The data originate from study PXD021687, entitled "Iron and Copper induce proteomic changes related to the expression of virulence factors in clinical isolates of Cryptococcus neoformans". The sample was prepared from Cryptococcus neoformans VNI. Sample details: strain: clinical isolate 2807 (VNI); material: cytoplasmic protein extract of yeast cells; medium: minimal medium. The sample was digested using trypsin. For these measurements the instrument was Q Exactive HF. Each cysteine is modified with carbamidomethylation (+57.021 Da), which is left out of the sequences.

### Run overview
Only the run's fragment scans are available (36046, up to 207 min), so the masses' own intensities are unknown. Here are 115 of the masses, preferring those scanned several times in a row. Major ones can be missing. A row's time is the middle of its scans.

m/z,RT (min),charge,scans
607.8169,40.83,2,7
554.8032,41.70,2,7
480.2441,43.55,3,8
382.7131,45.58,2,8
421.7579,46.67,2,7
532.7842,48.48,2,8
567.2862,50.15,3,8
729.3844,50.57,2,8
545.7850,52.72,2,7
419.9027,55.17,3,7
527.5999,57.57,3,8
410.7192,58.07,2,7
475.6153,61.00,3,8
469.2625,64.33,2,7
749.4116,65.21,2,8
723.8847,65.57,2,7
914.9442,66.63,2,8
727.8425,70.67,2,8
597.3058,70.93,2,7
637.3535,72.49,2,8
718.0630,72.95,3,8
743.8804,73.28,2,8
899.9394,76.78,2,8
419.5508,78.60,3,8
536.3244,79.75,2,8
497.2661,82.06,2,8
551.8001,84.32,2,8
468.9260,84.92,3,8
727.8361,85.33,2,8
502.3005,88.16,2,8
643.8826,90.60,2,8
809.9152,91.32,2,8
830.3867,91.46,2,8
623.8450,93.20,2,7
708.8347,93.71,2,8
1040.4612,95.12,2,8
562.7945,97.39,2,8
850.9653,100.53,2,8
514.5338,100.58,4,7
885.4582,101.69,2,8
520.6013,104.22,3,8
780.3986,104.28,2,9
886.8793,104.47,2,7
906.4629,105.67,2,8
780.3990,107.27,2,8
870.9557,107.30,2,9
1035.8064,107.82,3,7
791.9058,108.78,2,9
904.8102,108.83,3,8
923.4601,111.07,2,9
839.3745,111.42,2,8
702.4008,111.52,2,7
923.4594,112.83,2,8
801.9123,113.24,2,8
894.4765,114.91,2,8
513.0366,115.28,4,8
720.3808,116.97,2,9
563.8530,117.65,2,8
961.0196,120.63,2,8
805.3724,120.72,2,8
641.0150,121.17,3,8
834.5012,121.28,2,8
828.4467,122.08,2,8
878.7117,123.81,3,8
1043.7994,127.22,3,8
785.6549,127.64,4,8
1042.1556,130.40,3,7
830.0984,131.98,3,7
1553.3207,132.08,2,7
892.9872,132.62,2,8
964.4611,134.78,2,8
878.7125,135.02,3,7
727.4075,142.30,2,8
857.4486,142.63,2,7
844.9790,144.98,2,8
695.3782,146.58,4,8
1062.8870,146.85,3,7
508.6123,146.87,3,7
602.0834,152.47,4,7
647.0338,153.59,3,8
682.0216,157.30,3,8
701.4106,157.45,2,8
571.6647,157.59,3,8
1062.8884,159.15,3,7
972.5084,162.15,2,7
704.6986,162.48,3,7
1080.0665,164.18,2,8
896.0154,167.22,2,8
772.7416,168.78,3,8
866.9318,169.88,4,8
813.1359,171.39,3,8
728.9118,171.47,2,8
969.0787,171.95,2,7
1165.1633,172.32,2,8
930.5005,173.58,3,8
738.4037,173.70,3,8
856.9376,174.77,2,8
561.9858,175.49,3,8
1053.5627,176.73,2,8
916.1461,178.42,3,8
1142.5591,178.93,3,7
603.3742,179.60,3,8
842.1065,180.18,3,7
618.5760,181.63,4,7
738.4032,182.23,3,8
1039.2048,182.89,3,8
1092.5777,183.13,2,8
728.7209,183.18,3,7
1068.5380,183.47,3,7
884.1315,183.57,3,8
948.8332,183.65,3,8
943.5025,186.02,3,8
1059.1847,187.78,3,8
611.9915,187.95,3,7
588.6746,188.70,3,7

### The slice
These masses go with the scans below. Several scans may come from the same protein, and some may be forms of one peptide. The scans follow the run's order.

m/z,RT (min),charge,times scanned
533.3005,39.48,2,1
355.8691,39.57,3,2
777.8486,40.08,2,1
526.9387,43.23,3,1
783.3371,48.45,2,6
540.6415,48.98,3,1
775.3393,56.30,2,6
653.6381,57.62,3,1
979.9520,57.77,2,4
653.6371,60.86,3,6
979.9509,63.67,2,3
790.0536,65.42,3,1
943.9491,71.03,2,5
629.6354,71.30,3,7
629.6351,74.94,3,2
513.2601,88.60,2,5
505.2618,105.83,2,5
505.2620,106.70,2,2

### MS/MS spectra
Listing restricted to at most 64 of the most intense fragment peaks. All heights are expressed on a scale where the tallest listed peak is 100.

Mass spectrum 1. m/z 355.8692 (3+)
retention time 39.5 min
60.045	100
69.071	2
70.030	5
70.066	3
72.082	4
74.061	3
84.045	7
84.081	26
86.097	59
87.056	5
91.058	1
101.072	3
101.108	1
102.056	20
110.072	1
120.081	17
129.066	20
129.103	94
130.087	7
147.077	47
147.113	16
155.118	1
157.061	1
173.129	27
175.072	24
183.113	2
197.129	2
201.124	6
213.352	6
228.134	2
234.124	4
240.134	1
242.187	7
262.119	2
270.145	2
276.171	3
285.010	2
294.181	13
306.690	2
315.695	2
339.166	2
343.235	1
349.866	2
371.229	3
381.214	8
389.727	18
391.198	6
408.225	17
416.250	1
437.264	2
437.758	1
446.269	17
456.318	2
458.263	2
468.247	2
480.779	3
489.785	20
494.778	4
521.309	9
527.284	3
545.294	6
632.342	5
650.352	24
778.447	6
First choice: SSLKEINFK (0.99)
Assigned peaks: 60.05: a1+ | 74.06: y1++ | 84.05: immonium E-H2O | 84.08: immonium K-NH3 | 86.10: immonium L/I | 87.06: immonium N | 101.11: immonium K | 102.06: immonium E | 120.08: immonium F | 129.10: y1-H2O+ | 130.09: y1-NH3+ | 147.08: a2+ | 147.11: y1+ | 157.06: b2-H2O+ | 173.13: internal SL-CO | 175.07: b2+ | 183.11: internal SL-H2O | 201.12: internal SL | 228.13: internal IN | 234.12: internal NF-CO | 242.19: internal LK | 262.12: internal NF | 270.15: b3-H2O+ | 276.17: y2-H2O+ | 294.18: y2+ | 349.87: precursor-H2O+++ | 371.23: internal LKE | 381.21: y6-NH3++ | 389.73: y6++ | 391.20: y3-NH3+ | 408.23: y3+ | 416.25: b4+ | 437.26: y7-H2O++ | 437.76: y7-NH3++ | 446.27: y7++ | 458.26: internal SLKE | 480.78: y8-H2O++ | 489.79: y8++ | 521.31: y4+ | 527.28: b5-H2O+ | 545.29: b5+ | 632.34: y5-H2O+ | 650.35: y5+ | 778.45: y6+

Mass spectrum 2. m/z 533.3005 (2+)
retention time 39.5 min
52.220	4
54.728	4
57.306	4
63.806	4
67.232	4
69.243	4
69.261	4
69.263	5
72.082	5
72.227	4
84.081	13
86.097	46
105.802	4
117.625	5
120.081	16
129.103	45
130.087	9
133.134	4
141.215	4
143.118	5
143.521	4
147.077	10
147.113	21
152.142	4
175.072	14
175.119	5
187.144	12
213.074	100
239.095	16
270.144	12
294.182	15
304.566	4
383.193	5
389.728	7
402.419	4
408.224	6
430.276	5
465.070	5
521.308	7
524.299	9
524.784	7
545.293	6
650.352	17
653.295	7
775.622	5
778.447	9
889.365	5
The same neutral mass as scan 1, at another charge and at about the same time. Recurring here: scan 1's b5+, y1+, y2+, y3+, y4+, y5+, y6+ and y6++.
First choice: SSLKEINFK (0.99)
Assigned peaks: 84.08: immonium K-NH3 | 86.10: immonium L/I | 120.08: immonium F | 129.10: y1-H2O+ | 130.09: y1-NH3+ | 147.08: a2+ | 147.11: y1+ | 175.07: b2+ | 270.14: b3-H2O+ | 294.18: y2+ | 389.73: y6++ | 408.22: y3+ | 521.31: y4+ | 524.30: precursor-H2O++ | 524.78: precursor-NH3++ | 545.29: b5+ | 650.35: y5+ | 778.45: y6+

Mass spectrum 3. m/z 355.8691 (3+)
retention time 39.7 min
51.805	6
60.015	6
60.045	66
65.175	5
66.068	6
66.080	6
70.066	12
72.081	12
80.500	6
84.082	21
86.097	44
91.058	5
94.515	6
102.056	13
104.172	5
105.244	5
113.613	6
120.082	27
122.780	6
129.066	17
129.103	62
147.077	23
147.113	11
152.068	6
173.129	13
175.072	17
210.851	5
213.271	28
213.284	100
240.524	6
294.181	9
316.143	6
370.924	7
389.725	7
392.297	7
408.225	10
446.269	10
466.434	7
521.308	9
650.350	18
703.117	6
The same precursor as scan 1 and at about the same time. Shared peaks include scan 1's b2+, y1+, y2+, y3+, y4+, y5+, y6++ and y7++.
First choice: SSLKEINFK (0.99)
Assigned peaks: 60.05: a1+ | 84.08: immonium K-NH3 | 86.10: immonium L/I | 102.06: immonium E | 120.08: immonium F | 129.10: y1-H2O+ | 147.08: a2+ | 147.11: y1+ | 175.07: b2+ | 294.18: y2+ | 389.73: y6++ | 408.23: y3+ | 446.27: y7++ | 521.31: y4+ | 650.35: y5+

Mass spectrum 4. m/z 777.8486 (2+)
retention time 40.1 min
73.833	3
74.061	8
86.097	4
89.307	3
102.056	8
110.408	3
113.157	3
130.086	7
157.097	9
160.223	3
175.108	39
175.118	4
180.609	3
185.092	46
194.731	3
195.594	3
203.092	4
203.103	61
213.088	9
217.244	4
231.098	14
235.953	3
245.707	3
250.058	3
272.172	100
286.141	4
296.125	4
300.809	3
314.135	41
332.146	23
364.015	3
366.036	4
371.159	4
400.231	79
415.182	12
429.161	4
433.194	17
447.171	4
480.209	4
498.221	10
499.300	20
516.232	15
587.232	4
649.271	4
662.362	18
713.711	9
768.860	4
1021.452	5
First choice: TTETTDEDYVQPR (0.99)
Assigned peaks: 74.06: a1+ | 102.06: immonium E | 175.11: a2+ | 175.12: y1+ | 185.09: b2-H2O+ | 203.10: b2+ | 213.09: internal TE-H2O | 231.10: internal TE | 272.17: y2+ | 314.14: b3-H2O+ | 332.15: b3+ | 400.23: y3+ | 415.18: b4-H2O+ | 433.19: b4+ | 447.17: internal ETTD | 499.30: y4+ | 516.23: b5-H2O+ | 649.27: b6+ | 662.36: y5+ | 1021.45: y8+

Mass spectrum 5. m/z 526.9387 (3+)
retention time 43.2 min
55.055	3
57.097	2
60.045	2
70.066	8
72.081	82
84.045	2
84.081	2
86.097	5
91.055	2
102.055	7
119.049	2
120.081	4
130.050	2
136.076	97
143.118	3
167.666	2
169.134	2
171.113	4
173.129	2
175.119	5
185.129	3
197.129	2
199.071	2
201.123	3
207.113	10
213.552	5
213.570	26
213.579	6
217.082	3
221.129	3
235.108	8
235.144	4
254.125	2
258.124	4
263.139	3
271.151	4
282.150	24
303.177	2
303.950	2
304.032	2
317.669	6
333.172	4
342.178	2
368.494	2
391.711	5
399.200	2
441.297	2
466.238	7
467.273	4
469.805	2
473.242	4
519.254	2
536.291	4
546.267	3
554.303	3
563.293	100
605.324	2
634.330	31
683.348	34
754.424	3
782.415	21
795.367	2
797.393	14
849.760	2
First choice: NRPVSEVYAPYQR (0.99)
Assigned peaks: 60.05: immonium S | 70.07: immonium P | 72.08: immonium V | 84.05: immonium E-H2O | 102.06: immonium E | 136.08: immonium Y | 169.13: internal PV-CO | 175.12: y1+ | 197.13: internal PV | 199.07: internal SE-H2O | 207.11: internal YA-CO | 217.08: internal SE | 235.11: internal YA | 235.14: internal VY-CO | 254.13: b2-NH3+ | 263.14: internal VY | 271.15: b2+ | 282.15: y4++ | 303.18: y2+ | 317.67: y5++ | 333.17: b6-H2O++ | 342.18: b6++ | 391.71: b7++ | 399.20: y6++ | 466.24: y3+ | 467.27: b4+ | 473.24: b8++ | 536.29: b5-H2O+ | 546.27: y4-NH3+ | 554.30: b5+ | 563.29: y4+ | 634.33: y5+ | 683.35: b6+ | 754.42: a7+ | 782.42: b7+ | 797.39: y6+

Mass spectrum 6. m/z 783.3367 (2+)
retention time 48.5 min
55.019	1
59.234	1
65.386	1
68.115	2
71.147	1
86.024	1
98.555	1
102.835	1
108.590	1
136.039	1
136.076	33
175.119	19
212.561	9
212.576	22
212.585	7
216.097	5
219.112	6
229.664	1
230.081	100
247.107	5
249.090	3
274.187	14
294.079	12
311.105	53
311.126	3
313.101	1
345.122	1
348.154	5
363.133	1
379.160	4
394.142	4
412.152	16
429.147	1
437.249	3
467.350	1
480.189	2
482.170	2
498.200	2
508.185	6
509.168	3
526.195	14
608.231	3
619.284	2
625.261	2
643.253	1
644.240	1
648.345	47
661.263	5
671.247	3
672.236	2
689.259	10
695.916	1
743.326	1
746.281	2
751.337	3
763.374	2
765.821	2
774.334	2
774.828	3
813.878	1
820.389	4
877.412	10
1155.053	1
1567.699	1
First choice: YM(ox)TNYGGDPNYVR (0.99)
Assigned peaks: 136.08: immonium Y | 175.12: y1+ | 216.10: internal TN | 247.11: b2-CH4SO+ | 249.09: internal M(ox)T | 274.19: y2+ | 311.11: b2+ | 345.12: internal M(ox)TN-H2O | 348.15: b3-CH4SO+ | 363.13: internal M(ox)TN | 379.16: internal TNY | 394.14: b3-H2O+ | 412.15: b3+ | 437.25: y3+ | 498.20: a4+ | 508.19: b4-H2O+ | 509.17: b4-NH3+ | 526.20: b4+ | 619.28: y11-H2O++ | 625.26: b5-CH4SO+ | 648.35: y5+ | 661.26: a5+ | 671.25: b5-H2O+ | 672.24: b5-NH3+ | 689.26: b5+ | 746.28: b6+ | 751.34: precursor-CH4SO++ | 763.37: y6+ | 774.33: precursor-H2O++ | 774.83: precursor-NH3++ | 820.39: y7+ | 877.41: y8+

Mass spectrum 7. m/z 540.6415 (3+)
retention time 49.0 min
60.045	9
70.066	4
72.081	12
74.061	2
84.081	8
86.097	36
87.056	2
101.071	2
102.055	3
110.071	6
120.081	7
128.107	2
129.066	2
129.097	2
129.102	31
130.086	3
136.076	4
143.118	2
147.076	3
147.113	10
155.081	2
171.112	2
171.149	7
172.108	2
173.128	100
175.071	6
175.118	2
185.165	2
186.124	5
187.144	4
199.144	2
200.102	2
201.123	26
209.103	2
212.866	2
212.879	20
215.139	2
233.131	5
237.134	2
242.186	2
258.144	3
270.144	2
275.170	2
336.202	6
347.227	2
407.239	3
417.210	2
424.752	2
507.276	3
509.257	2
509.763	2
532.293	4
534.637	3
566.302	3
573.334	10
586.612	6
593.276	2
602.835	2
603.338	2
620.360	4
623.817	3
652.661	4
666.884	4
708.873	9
Relative to scan 2, this peptide measures about 554.32 Da heavier. Recurring here: scan 2's b2+ and y1+. Shifted by that mass, divided by the ion's charge: that scan's y6++ to 666.88 (y12++ here).
First choice: SSLKEINFKGQLGAK (0.99)
Assigned peaks: 60.05: a1+ | 74.06: y1++ | 84.08: immonium K-NH3 | 86.10: immonium L/I | 87.06: immonium N | 101.07: immonium Q | 102.06: immonium E | 120.08: immonium F | 129.10: y1-H2O+ | 130.09: y1-NH3+ | 147.08: a2+ | 147.11: y1+ | 175.07: b2+ | 201.12: y2-NH3+ | 258.14: y3-NH3+ | 270.14: b3-H2O+ | 275.17: y3+ | 424.75: y8++ | 534.64: precursor-H2O+++ | 573.33: y6+ | 602.84: y11++ | 603.34: y11++ isotope | 666.88: y12++

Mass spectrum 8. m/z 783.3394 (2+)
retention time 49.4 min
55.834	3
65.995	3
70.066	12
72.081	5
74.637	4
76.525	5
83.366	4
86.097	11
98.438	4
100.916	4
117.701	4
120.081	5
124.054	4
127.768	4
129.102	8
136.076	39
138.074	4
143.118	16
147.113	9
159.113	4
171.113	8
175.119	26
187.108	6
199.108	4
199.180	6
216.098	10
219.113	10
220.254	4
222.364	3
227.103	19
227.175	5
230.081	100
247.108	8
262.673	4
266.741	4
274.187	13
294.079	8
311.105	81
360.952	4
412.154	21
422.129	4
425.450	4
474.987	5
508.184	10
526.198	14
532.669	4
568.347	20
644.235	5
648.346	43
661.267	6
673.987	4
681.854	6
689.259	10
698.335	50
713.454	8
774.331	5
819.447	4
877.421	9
Same precursor as scan 6. Shared peaks include scan 6's b2+, b3+, b4+, b5+, y1+, y2+, y5+ and y8+.
First choice: YM(ox)TNYGGDPNYVR (0.99)
Assigned peaks: 70.07: immonium P | 72.08: immonium V | 136.08: immonium Y | 175.12: y1+ | 216.10: internal TN | 247.11: b2-CH4SO+ | 274.19: y2+ | 311.11: b2+ | 412.15: b3+ | 508.18: b4-H2O+ | 526.20: b4+ | 648.35: y5+ | 661.27: a5+ | 689.26: b5+ | 774.33: precursor-H2O++ | 877.42: y8+

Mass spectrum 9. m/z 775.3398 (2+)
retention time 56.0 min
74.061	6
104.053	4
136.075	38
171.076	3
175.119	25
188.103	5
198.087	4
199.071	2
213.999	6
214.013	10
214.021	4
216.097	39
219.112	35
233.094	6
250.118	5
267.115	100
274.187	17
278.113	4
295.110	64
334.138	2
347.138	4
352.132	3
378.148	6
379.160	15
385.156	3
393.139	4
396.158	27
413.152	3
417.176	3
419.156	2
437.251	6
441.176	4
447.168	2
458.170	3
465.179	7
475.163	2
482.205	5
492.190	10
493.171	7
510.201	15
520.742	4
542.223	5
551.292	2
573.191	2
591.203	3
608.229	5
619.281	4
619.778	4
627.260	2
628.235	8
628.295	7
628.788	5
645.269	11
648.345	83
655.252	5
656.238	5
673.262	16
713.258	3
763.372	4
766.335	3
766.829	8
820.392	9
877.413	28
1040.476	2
Relative to scan 6, the neutral mass is about 15.99 Da lighter. Recurring here: scan 6's y1+, y2+, y3+, y5+, y6+, y7+ and y8+. Shifted by that mass: scan 6's b2+ to 295.11, b3+ to 396.16, b4+ to 510.20, b5+ to 673.26.
First choice: YMTNYGGDPNYVR (0.99)
Assigned peaks: 74.06: immonium T | 104.05: immonium M | 136.08: immonium Y | 175.12: y1+ | 188.10: internal TN-CO | 198.09: internal TN-H2O | 216.10: internal TN | 233.09: internal MT | 250.12: internal NY-CO | 267.12: a2+ | 274.19: y2+ | 278.11: internal NY | 295.11: b2+ | 347.14: internal MTN | 378.15: b3-H2O+ | 379.16: internal TNY | 393.14: internal YGGD | 396.16: b3+ | 437.25: y3+ | 482.21: a4+ | 492.19: b4-H2O+ | 493.17: b4-NH3+ | 510.20: b4+ | 520.74: y9++ | 551.29: y4+ | 619.28: y11-H2O++ | 619.78: y11-NH3++ | 645.27: a5+ | 648.35: y5+ | 655.25: b5-H2O+ | 656.24: b5-NH3+ | 673.26: b5+ | 713.26: b6-NH3+ | 763.37: y6+ | 766.34: precursor-H2O++ | 766.83: precursor-NH3++ | 820.39: y7+ | 877.41: y8+ | 1040.48: y9+

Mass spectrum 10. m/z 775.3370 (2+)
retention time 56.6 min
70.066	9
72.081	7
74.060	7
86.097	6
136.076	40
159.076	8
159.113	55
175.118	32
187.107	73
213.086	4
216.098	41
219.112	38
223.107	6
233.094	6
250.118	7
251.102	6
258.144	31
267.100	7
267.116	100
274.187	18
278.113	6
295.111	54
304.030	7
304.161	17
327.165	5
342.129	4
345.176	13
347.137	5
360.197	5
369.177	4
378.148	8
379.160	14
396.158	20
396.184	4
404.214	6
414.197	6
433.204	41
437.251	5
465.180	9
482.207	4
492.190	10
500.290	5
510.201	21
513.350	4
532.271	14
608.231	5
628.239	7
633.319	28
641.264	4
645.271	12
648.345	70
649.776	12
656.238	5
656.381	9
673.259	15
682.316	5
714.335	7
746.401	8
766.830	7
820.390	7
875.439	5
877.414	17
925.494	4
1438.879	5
The same precursor as scan 9. Shared peaks include scan 9's b4+, b5+, y1+, y2+, y3+, y5+, y7+ and y8+.
First choice: YMTNYGGDPNYVR (0.90)
Assigned peaks: 70.07: immonium P | 72.08: immonium V | 74.06: immonium T | 136.08: immonium Y | 175.12: y1+ | 213.09: internal DP | 216.10: internal TN | 233.09: internal MT | 250.12: internal NY-CO | 267.12: a2+ | 274.19: y2+ | 278.11: internal NY | 295.11: b2+ | 347.14: internal MTN | 378.15: b3-H2O+ | 379.16: internal TNY | 396.16: b3+ | 437.25: y3+ | 482.21: a4+ | 492.19: b4-H2O+ | 510.20: b4+ | 645.27: a5+ | 648.35: y5+ | 656.24: b5-NH3+ | 673.26: b5+ | 766.83: precursor-NH3++ | 820.39: y7+ | 877.41: y8+

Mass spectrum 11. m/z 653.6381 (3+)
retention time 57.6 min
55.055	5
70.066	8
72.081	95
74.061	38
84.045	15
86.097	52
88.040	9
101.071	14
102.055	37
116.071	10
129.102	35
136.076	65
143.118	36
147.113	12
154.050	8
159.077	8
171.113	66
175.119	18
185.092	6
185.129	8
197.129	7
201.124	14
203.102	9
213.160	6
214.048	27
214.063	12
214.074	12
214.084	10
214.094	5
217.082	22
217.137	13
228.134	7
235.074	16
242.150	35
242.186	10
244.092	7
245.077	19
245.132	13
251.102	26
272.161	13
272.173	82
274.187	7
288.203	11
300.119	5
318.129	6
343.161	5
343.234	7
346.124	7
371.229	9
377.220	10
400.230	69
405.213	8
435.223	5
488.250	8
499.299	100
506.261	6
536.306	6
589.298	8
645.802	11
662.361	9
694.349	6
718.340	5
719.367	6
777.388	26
Compared with scan 4, this peptide measures about 404.21 Da heavier. Shared peaks include scan 4's y1+, y2+, y3+, y4+ and y5+.
First choice: VAAYTTETTDEDYVQPR (0.99)
Assigned peaks: 70.07: immonium P | 72.08: immonium V | 74.06: immonium T | 84.05: immonium E-H2O | 88.04: immonium D | 101.07: immonium Q | 102.06: immonium E | 136.08: immonium Y | 143.12: a2+ | 171.11: b2+ | 175.12: y1+ | 185.09: internal TT-H2O | 203.10: internal TT | 217.08: internal TD | 228.13: internal VQ | 242.15: b3+ | 245.08: internal DE | 272.17: y2+ | 300.12: internal TTD-H2O | 318.13: internal TTD | 346.12: internal TDE | 377.22: a4+ | 400.23: y3+ | 405.21: b4+ | 488.25: b5-H2O+ | 499.30: y4+ | 506.26: b5+ | 589.30: b6-H2O+ | 662.36: y5+ | 718.34: b7-H2O+ | 777.39: y6+

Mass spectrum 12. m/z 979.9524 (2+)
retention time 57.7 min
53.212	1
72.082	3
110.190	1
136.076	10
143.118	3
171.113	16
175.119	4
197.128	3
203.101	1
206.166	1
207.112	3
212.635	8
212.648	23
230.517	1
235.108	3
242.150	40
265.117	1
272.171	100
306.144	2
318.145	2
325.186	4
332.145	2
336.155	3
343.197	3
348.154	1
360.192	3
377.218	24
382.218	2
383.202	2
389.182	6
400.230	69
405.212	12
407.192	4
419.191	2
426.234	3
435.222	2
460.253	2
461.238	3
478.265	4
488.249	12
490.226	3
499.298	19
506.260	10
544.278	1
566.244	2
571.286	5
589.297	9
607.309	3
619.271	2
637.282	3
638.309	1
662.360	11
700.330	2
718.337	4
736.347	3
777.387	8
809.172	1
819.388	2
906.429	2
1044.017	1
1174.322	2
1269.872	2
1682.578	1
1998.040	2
Same neutral mass as scan 11, at another charge and at about the same time. Shared peaks include that scan's b4+, b5+, y1+, y2+, y3+, y4+, y5+ and y6+.
First choice: VAAYTTETTDEDYVQPR (0.99)
Assigned peaks: 72.08: immonium V | 136.08: immonium Y | 143.12: a2+ | 171.11: b2+ | 175.12: y1+ | 203.10: internal TT | 207.11: internal AY-CO | 235.11: internal AY | 242.15: b3+ | 265.12: internal YT | 272.17: y2+ | 306.14: internal AAY | 318.15: internal AYT-H2O | 325.19: internal VQP | 332.15: internal TTE | 336.16: internal AYT | 377.22: a4+ | 382.22: y3-H2O+ | 383.20: y3-NH3+ | 400.23: y3+ | 405.21: b4+ | 407.19: internal AAYT | 478.27: a5+ | 488.25: b5-H2O+ | 499.30: y4+ | 506.26: b5+ | 589.30: b6-H2O+ | 607.31: b6+ | 662.36: y5+ | 718.34: b7-H2O+ | 736.35: b7+ | 777.39: y6+ | 819.39: b8-H2O+ | 906.43: y7+

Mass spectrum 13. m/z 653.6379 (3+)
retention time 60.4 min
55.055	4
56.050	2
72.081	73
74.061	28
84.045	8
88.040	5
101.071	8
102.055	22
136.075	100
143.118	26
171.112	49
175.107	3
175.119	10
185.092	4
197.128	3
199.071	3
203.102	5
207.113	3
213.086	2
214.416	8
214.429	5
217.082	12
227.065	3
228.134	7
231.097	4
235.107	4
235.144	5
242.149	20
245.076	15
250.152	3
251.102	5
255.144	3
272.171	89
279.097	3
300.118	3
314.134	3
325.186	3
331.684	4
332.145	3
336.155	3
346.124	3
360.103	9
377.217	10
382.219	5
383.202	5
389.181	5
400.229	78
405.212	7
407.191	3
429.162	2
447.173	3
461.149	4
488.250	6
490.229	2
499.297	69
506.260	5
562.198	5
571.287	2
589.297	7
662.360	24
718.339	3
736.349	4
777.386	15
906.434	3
The same precursor as scan 11, but 3 min later. Recurring here: scan 11's b4+, b5+, y1+, y2+, y3+, y4+, y5+ and y6+.
First choice: VAAYTTETTDEDYVQPR (0.99)
Assigned peaks: 72.08: immonium V | 74.06: immonium T | 84.05: immonium E-H2O | 88.04: immonium D | 101.07: immonium Q | 102.06: immonium E | 136.08: immonium Y | 143.12: a2+ | 171.11: b2+ | 175.11: internal TT-CO | 175.12: y1+ | 185.09: internal TT-H2O | 199.07: internal TD-H2O | 203.10: internal TT | 207.11: internal AY-CO | 213.09: internal TE-H2O | 217.08: internal TD | 227.07: internal DE-H2O | 228.13: internal VQ | 231.10: internal TE | 235.11: internal AY | 242.15: b3+ | 245.08: internal DE | 250.15: y4++ | 251.10: internal DY-CO | 255.14: y2-NH3+ | 272.17: y2+ | 279.10: internal DY | 314.13: internal TTE-H2O | 325.19: internal VQP | 331.68: y5++ | 332.15: internal TTE | 336.16: internal AYT | 346.12: internal TDE | 360.10: internal DED | 377.22: a4+ | 382.22: y3-H2O+ | 383.20: y3-NH3+ | 400.23: y3+ | 405.21: b4+ | 407.19: internal AAYT | 447.17: internal ETTD | 461.15: internal TDED | 488.25: b5-H2O+ | 499.30: y4+ | 506.26: b5+ | 589.30: b6-H2O+ | 662.36: y5+ | 718.34: b7-H2O+ | 736.35: b7+ | 777.39: y6+ | 906.43: y7+

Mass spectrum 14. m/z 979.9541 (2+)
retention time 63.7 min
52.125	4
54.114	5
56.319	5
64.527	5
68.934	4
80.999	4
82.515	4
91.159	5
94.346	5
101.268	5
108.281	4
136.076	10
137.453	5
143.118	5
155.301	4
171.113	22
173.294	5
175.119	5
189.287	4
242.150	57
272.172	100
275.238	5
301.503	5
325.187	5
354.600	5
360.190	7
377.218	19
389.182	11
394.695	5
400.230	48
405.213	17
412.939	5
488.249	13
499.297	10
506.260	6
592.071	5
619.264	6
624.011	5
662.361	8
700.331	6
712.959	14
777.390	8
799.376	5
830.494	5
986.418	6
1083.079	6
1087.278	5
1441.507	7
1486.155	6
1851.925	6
The same neutral mass as scan 11, at another charge, but 6 min later. Recurring here: scan 11's b4+, b5+, y1+, y2+, y3+, y4+, y5+ and y6+.
First choice: VAAYTTETTDEDYVQPR (0.99)
Assigned peaks: 136.08: immonium Y | 143.12: a2+ | 171.11: b2+ | 175.12: y1+ | 242.15: b3+ | 272.17: y2+ | 325.19: internal VQP | 377.22: a4+ | 400.23: y3+ | 405.21: b4+ | 488.25: b5-H2O+ | 499.30: y4+ | 506.26: b5+ | 662.36: y5+ | 777.39: y6+

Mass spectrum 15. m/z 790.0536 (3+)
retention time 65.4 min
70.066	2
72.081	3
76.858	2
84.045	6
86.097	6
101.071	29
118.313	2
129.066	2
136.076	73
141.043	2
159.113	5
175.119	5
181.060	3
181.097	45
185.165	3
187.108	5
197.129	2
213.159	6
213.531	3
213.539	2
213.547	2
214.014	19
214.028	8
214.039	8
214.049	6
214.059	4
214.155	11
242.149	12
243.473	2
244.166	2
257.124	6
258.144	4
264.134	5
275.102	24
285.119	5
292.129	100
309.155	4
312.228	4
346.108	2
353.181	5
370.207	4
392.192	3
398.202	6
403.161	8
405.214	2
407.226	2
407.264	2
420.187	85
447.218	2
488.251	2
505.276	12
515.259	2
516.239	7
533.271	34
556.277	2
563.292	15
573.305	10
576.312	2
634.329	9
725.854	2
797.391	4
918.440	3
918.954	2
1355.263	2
Relative to scan 5, this peptide measures about 789.34 Da heavier. Shared peaks include scan 5's y1+, y4+, y5+ and y6+.
First choice: YQQLPCNRPVSEVYAPYQR (0.90)
Assigned peaks: 70.07: immonium P | 72.08: immonium V | 84.05: immonium E-H2O | 86.10: immonium L/I | 101.07: immonium Q | 136.08: immonium Y | 159.11: internal VS-CO | 175.12: y1+ | 187.11: internal VS | 197.13: internal PV | 214.16: internal QL-CO | 242.15: internal QL | 257.12: internal QQ | 264.13: a2+ | 275.10: b2-NH3+ | 292.13: b2+ | 309.16: y5-NH3++ | 370.21: internal QQL | 392.19: a3+ | 403.16: b3-NH3+ | 420.19: b3+ | 505.28: a4+ | 515.26: b4-H2O+ | 516.24: b4-NH3+ | 533.27: b4+ | 563.29: y4+ | 634.33: y5+ | 797.39: y6+ | 918.44: y15++

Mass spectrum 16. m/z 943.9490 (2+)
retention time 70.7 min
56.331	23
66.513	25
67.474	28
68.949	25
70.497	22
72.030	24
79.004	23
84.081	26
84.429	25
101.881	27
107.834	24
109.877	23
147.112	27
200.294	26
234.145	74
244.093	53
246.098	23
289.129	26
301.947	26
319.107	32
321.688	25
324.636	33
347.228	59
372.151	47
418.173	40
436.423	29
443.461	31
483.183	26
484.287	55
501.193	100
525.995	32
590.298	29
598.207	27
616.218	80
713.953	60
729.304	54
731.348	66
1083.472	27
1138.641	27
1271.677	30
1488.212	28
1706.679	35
First choice: AGDQEDLITNVSCHLSK (0.99)
Assigned peaks: 84.08: immonium K-NH3 | 147.11: y1+ | 234.15: y2+ | 244.09: b3+ | 347.23: y3+ | 372.15: b4+ | 483.18: b5-H2O+ | 484.29: y4+ | 501.19: b5+ | 598.21: b6-H2O+ | 616.22: b6+ | 729.30: b7+ | 731.35: y6+ | 1271.68: y11+

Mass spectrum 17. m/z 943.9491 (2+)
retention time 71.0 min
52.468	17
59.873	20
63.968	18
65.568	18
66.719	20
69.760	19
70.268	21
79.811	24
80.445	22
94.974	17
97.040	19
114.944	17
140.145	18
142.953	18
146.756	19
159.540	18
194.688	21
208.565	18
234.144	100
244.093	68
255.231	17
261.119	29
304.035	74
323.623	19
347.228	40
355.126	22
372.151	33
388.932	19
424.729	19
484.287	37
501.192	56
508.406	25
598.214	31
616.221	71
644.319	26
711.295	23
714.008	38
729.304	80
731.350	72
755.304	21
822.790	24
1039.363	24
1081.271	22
Same precursor as scan 16 and at about the same time. Shared peaks include that scan's b4+, b5+, b6+, b7+, y2+, y3+, y4+ and y6+.
First choice: AGDQEDLITNVSCHLSK (0.99)
Assigned peaks: 234.14: y2+ | 244.09: b3+ | 347.23: y3+ | 355.13: b4-NH3+ | 372.15: b4+ | 484.29: y4+ | 501.19: b5+ | 598.21: b6-H2O+ | 616.22: b6+ | 644.32: y5+ | 711.30: b7-H2O+ | 729.30: b7+ | 731.35: y6+

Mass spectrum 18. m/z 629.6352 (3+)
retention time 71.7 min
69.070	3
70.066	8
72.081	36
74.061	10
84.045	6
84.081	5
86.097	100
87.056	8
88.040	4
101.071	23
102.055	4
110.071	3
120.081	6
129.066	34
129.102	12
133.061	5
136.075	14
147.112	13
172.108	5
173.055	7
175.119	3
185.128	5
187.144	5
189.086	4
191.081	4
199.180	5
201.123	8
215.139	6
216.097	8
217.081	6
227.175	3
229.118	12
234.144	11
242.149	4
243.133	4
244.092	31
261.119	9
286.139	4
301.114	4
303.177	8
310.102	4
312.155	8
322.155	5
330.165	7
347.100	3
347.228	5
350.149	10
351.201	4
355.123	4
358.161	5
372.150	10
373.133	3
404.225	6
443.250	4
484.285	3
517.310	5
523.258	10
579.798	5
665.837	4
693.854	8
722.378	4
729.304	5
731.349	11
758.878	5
Same neutral mass as scan 17, at another charge. Shared peaks include scan 17's b3+, b4+, b7+, y2+, y3+, y4+ and y6+.
First choice: AGDQEDLITNVSCHLSK (0.99)
Assigned peaks: 72.08: immonium V | 74.06: y1++ | 84.05: immonium E-H2O | 84.08: immonium K-NH3 | 86.10: immonium L/I | 87.06: immonium N | 88.04: immonium D | 101.07: a2+ | 102.06: immonium E | 110.07: immonium H | 129.07: b2+ | 129.10: y1-H2O+ | 147.11: y1+ | 173.06: internal GD | 187.14: internal IT-CO | 199.18: internal LI-CO | 201.12: internal LS | 215.14: internal IT | 216.10: a3+ | 227.18: internal LI | 229.12: internal DL | 234.14: y2+ | 244.09: b3+ | 301.11: internal GDQ | 347.23: y3+ | 355.12: b4-NH3+ | 358.16: internal EDL | 372.15: b4+ | 373.13: internal DQE | 443.25: internal DLIT | 484.29: y4+ | 523.26: y9++ | 579.80: y10++ | 693.85: y12++ | 729.30: b7+ | 731.35: y6+

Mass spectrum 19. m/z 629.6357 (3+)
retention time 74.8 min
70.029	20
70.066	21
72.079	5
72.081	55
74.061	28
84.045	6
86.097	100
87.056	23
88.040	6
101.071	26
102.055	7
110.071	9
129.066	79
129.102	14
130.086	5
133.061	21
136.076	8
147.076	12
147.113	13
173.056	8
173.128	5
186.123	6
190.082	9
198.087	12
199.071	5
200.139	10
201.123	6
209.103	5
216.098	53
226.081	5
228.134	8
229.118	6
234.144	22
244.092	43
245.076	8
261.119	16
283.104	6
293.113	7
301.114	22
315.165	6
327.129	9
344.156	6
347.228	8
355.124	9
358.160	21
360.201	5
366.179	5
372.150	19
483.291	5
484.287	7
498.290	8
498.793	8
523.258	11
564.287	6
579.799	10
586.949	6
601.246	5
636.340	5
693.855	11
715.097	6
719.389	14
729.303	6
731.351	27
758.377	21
The same precursor as scan 18, but 3 min later. Recurring here: that scan's y1++, y2+, y3+, y4+, y6+, y9++, y10++ and y12++.
First choice: AGDQEDLITNVSCHLSK (0.99)
Assigned peaks: 72.08: immonium V | 74.06: y1++ | 84.05: immonium E-H2O | 86.10: immonium L/I | 87.06: immonium N | 88.04: immonium D | 101.07: a2+ | 102.06: immonium E | 110.07: immonium H | 129.07: b2+ | 129.10: y1-H2O+ | 130.09: y1-NH3+ | 147.11: y1+ | 173.06: internal GD | 173.13: internal LS-CO | 201.12: internal LS | 216.10: a3+ | 226.08: b3-H2O+ | 229.12: internal DL | 234.14: y2+ | 244.09: b3+ | 245.08: internal ED | 301.11: internal GDQ | 315.17: internal TNV | 344.16: a4+ | 347.23: y3+ | 355.12: b4-NH3+ | 358.16: internal EDL | 366.18: y6++ | 372.15: b4+ | 484.29: y4+ | 523.26: y9++ | 579.80: y10++ | 586.95: y15+++ | 636.34: y11++ | 693.86: y12++ | 729.30: b7+ | 731.35: y6+ | 758.38: y13++

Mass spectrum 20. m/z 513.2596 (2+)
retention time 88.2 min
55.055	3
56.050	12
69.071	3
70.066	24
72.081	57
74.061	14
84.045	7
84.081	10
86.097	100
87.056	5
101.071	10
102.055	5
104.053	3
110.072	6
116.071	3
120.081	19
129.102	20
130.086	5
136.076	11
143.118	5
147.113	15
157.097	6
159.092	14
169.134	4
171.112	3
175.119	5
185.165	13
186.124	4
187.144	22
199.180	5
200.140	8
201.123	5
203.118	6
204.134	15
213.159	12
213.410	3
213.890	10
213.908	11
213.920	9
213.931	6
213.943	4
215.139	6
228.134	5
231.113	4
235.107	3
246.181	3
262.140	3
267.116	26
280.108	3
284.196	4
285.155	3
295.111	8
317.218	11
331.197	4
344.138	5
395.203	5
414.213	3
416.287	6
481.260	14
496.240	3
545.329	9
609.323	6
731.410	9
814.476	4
First choice: M(ox)FWEVLGK (0.99)
Assigned peaks: 72.08: immonium V | 84.05: immonium E-H2O | 84.08: immonium K-NH3 | 86.10: immonium L/I | 102.06: immonium E | 104.05: immonium M | 120.08: immonium F | 129.10: y1-H2O+ | 130.09: y1-NH3+ | 143.12: internal LG-CO | 147.11: y1+ | 159.09: immonium W | 171.11: internal LG | 185.17: internal VL-CO | 186.12: y2-H2O+ | 204.13: y2+ | 213.16: internal VL | 231.11: b2-CH4SO+ | 267.12: a2+ | 295.11: b2+ | 317.22: y3+ | 416.29: y4+ | 481.26: precursor-CH4SO++ | 545.33: y5+ | 731.41: y6+

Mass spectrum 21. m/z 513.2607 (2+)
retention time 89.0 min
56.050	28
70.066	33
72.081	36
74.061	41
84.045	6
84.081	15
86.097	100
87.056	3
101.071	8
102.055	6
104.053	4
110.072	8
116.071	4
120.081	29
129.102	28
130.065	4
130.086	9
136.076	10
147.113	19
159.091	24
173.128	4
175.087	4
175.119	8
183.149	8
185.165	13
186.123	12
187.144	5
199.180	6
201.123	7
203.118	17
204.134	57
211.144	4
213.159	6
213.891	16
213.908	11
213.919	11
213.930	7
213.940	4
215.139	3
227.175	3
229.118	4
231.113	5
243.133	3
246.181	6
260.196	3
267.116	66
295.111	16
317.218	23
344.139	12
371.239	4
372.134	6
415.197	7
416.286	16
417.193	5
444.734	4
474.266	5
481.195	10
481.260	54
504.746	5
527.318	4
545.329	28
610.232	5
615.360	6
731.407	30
Same precursor as scan 20. The peaks in common include that scan's b2+, y1+, y2+, y3+, y4+, y5+ and y6+.
First choice: M(ox)FWEVLGK (0.99)
Assigned peaks: 72.08: immonium V | 84.05: immonium E-H2O | 84.08: immonium K-NH3 | 86.10: immonium L/I | 102.06: immonium E | 104.05: immonium M | 120.08: immonium F | 129.10: y1-H2O+ | 130.09: y1-NH3+ | 147.11: y1+ | 159.09: immonium W | 185.17: internal VL-CO | 186.12: y2-H2O+ | 201.12: internal EV-CO | 204.13: y2+ | 213.16: internal VL | 229.12: internal EV | 231.11: b2-CH4SO+ | 267.12: a2+ | 295.11: b2+ | 317.22: y3+ | 415.20: internal WEV | 416.29: y4+ | 417.19: b3-CH4SO+ | 481.20: b3+ | 481.26: precursor-CH4SO++ | 504.75: precursor-NH3++ | 527.32: y5-H2O+ | 545.33: y5+ | 610.23: b4+ | 731.41: y6+

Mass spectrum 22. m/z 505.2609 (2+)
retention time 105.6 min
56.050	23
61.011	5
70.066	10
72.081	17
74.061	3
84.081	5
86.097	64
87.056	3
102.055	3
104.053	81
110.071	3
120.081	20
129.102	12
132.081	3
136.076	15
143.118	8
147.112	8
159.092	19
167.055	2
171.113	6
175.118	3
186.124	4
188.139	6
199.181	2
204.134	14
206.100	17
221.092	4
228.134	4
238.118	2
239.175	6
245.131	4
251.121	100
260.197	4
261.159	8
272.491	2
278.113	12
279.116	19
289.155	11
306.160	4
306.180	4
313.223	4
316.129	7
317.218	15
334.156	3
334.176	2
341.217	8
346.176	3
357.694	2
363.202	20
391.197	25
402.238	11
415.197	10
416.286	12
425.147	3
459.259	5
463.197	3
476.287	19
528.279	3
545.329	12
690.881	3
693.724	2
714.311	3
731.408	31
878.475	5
Compared with scan 20, the neutral mass is about 16.00 Da lighter. The peaks in common include scan 20's y1+, y2+, y3+, y4+, y5+ and y6+. Moved by the same mass: that scan's b2+ to 279.12.
First choice: MFWEVLGK (0.99)
Assigned peaks: 72.08: immonium V | 84.08: immonium K-NH3 | 86.10: immonium L/I | 102.06: immonium E | 104.05: immonium M | 120.08: immonium F | 129.10: y1-H2O+ | 143.12: internal LG-CO | 147.11: y1+ | 159.09: immonium W | 171.11: internal LG | 186.12: y2-H2O+ | 204.13: y2+ | 251.12: a2+ | 279.12: b2+ | 306.16: internal FW-CO | 316.13: internal WE | 317.22: y3+ | 334.16: internal FW | 357.69: y6-NH3++ | 415.20: internal WEV | 416.29: y4+ | 463.20: internal FWE | 528.28: internal WEVL | 545.33: y5+ | 731.41: y6+ | 878.48: y7+

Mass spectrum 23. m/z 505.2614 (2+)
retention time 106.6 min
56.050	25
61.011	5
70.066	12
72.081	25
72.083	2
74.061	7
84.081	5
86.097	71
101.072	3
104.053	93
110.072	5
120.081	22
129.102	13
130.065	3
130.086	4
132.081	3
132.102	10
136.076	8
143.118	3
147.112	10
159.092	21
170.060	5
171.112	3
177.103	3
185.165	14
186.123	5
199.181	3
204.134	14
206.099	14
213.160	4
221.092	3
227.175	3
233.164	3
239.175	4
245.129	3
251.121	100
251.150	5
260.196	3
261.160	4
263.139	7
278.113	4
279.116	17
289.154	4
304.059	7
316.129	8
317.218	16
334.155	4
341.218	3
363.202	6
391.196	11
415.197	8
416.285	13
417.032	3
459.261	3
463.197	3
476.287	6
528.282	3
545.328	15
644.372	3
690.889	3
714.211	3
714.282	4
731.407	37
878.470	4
Same precursor as scan 22. The peaks in common include that scan's b2+, y1+, y2+, y3+, y4+, y5+, y6+ and y7+.
First choice: MFWEVLGK (0.99)
Assigned peaks: 72.08: immonium V | 84.08: immonium K-NH3 | 86.10: immonium L/I | 104.05: immonium M | 120.08: immonium F | 129.10: y1-H2O+ | 130.09: y1-NH3+ | 143.12: internal LG-CO | 147.11: y1+ | 159.09: immonium W | 171.11: internal LG | 185.17: internal VL-CO | 186.12: y2-H2O+ | 204.13: y2+ | 213.16: internal VL | 251.12: a2+ | 279.12: b2+ | 316.13: internal WE | 317.22: y3+ | 334.16: internal FW | 415.20: internal WEV | 416.29: y4+ | 463.20: internal FWE | 528.28: internal WEVL | 545.33: y5+ | 731.41: y6+ | 878.47: y7+

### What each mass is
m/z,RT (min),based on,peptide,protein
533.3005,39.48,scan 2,SSLKEINFK,Catalase (J9VJW0)
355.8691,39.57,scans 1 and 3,SSLKEINFK,Catalase (J9VJW0)
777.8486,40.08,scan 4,TTETTDEDYVQPR,Catalase (J9VJW0)
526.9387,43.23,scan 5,NRPVSEVYAPYQR,Catalase (J9VJW0)
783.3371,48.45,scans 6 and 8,YM(ox)TNYGGDPNYVR,Catalase (J9VJW0)
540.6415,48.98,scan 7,SSLKEINFKGQLGAK,Catalase (J9VJW0)
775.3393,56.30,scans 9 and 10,YMTNYGGDPNYVR,Catalase (J9VJW0)
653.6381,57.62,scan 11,VAAYTTETTDEDYVQPR,Catalase (J9VJW0)
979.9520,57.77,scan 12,VAAYTTETTDEDYVQPR,Catalase (J9VJW0)
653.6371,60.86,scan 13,VAAYTTETTDEDYVQPR,Catalase (J9VJW0)
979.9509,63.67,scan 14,VAAYTTETTDEDYVQPR,Catalase (J9VJW0)
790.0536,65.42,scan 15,YQQLPCNRPVSEVYAPYQR,Catalase (J9VJW0)
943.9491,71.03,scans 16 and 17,AGDQEDLITNVSCHLSK,Catalase (J9VJW0)
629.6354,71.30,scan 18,AGDQEDLITNVSCHLSK,Catalase (J9VJW0)
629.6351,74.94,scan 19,AGDQEDLITNVSCHLSK,Catalase (J9VJW0)
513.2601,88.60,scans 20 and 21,M(ox)FWEVLGK,Catalase (J9VJW0)
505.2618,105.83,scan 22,MFWEVLGK,Catalase (J9VJW0)
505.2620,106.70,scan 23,MFWEVLGK,Catalase (J9VJW0)

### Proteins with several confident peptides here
- Scans 1, 2, 3, 4, 5, 6, 7, 8, 9, 10, 11, 12, 13, 14, 15, 16, 17, 18, 19, 20, 21, 22 and 23: 9 peptides of Catalase (CNAG_05256, J9VJW0). These scans cover residues 354-372, 378-405 and 422-463 of its 498 residues.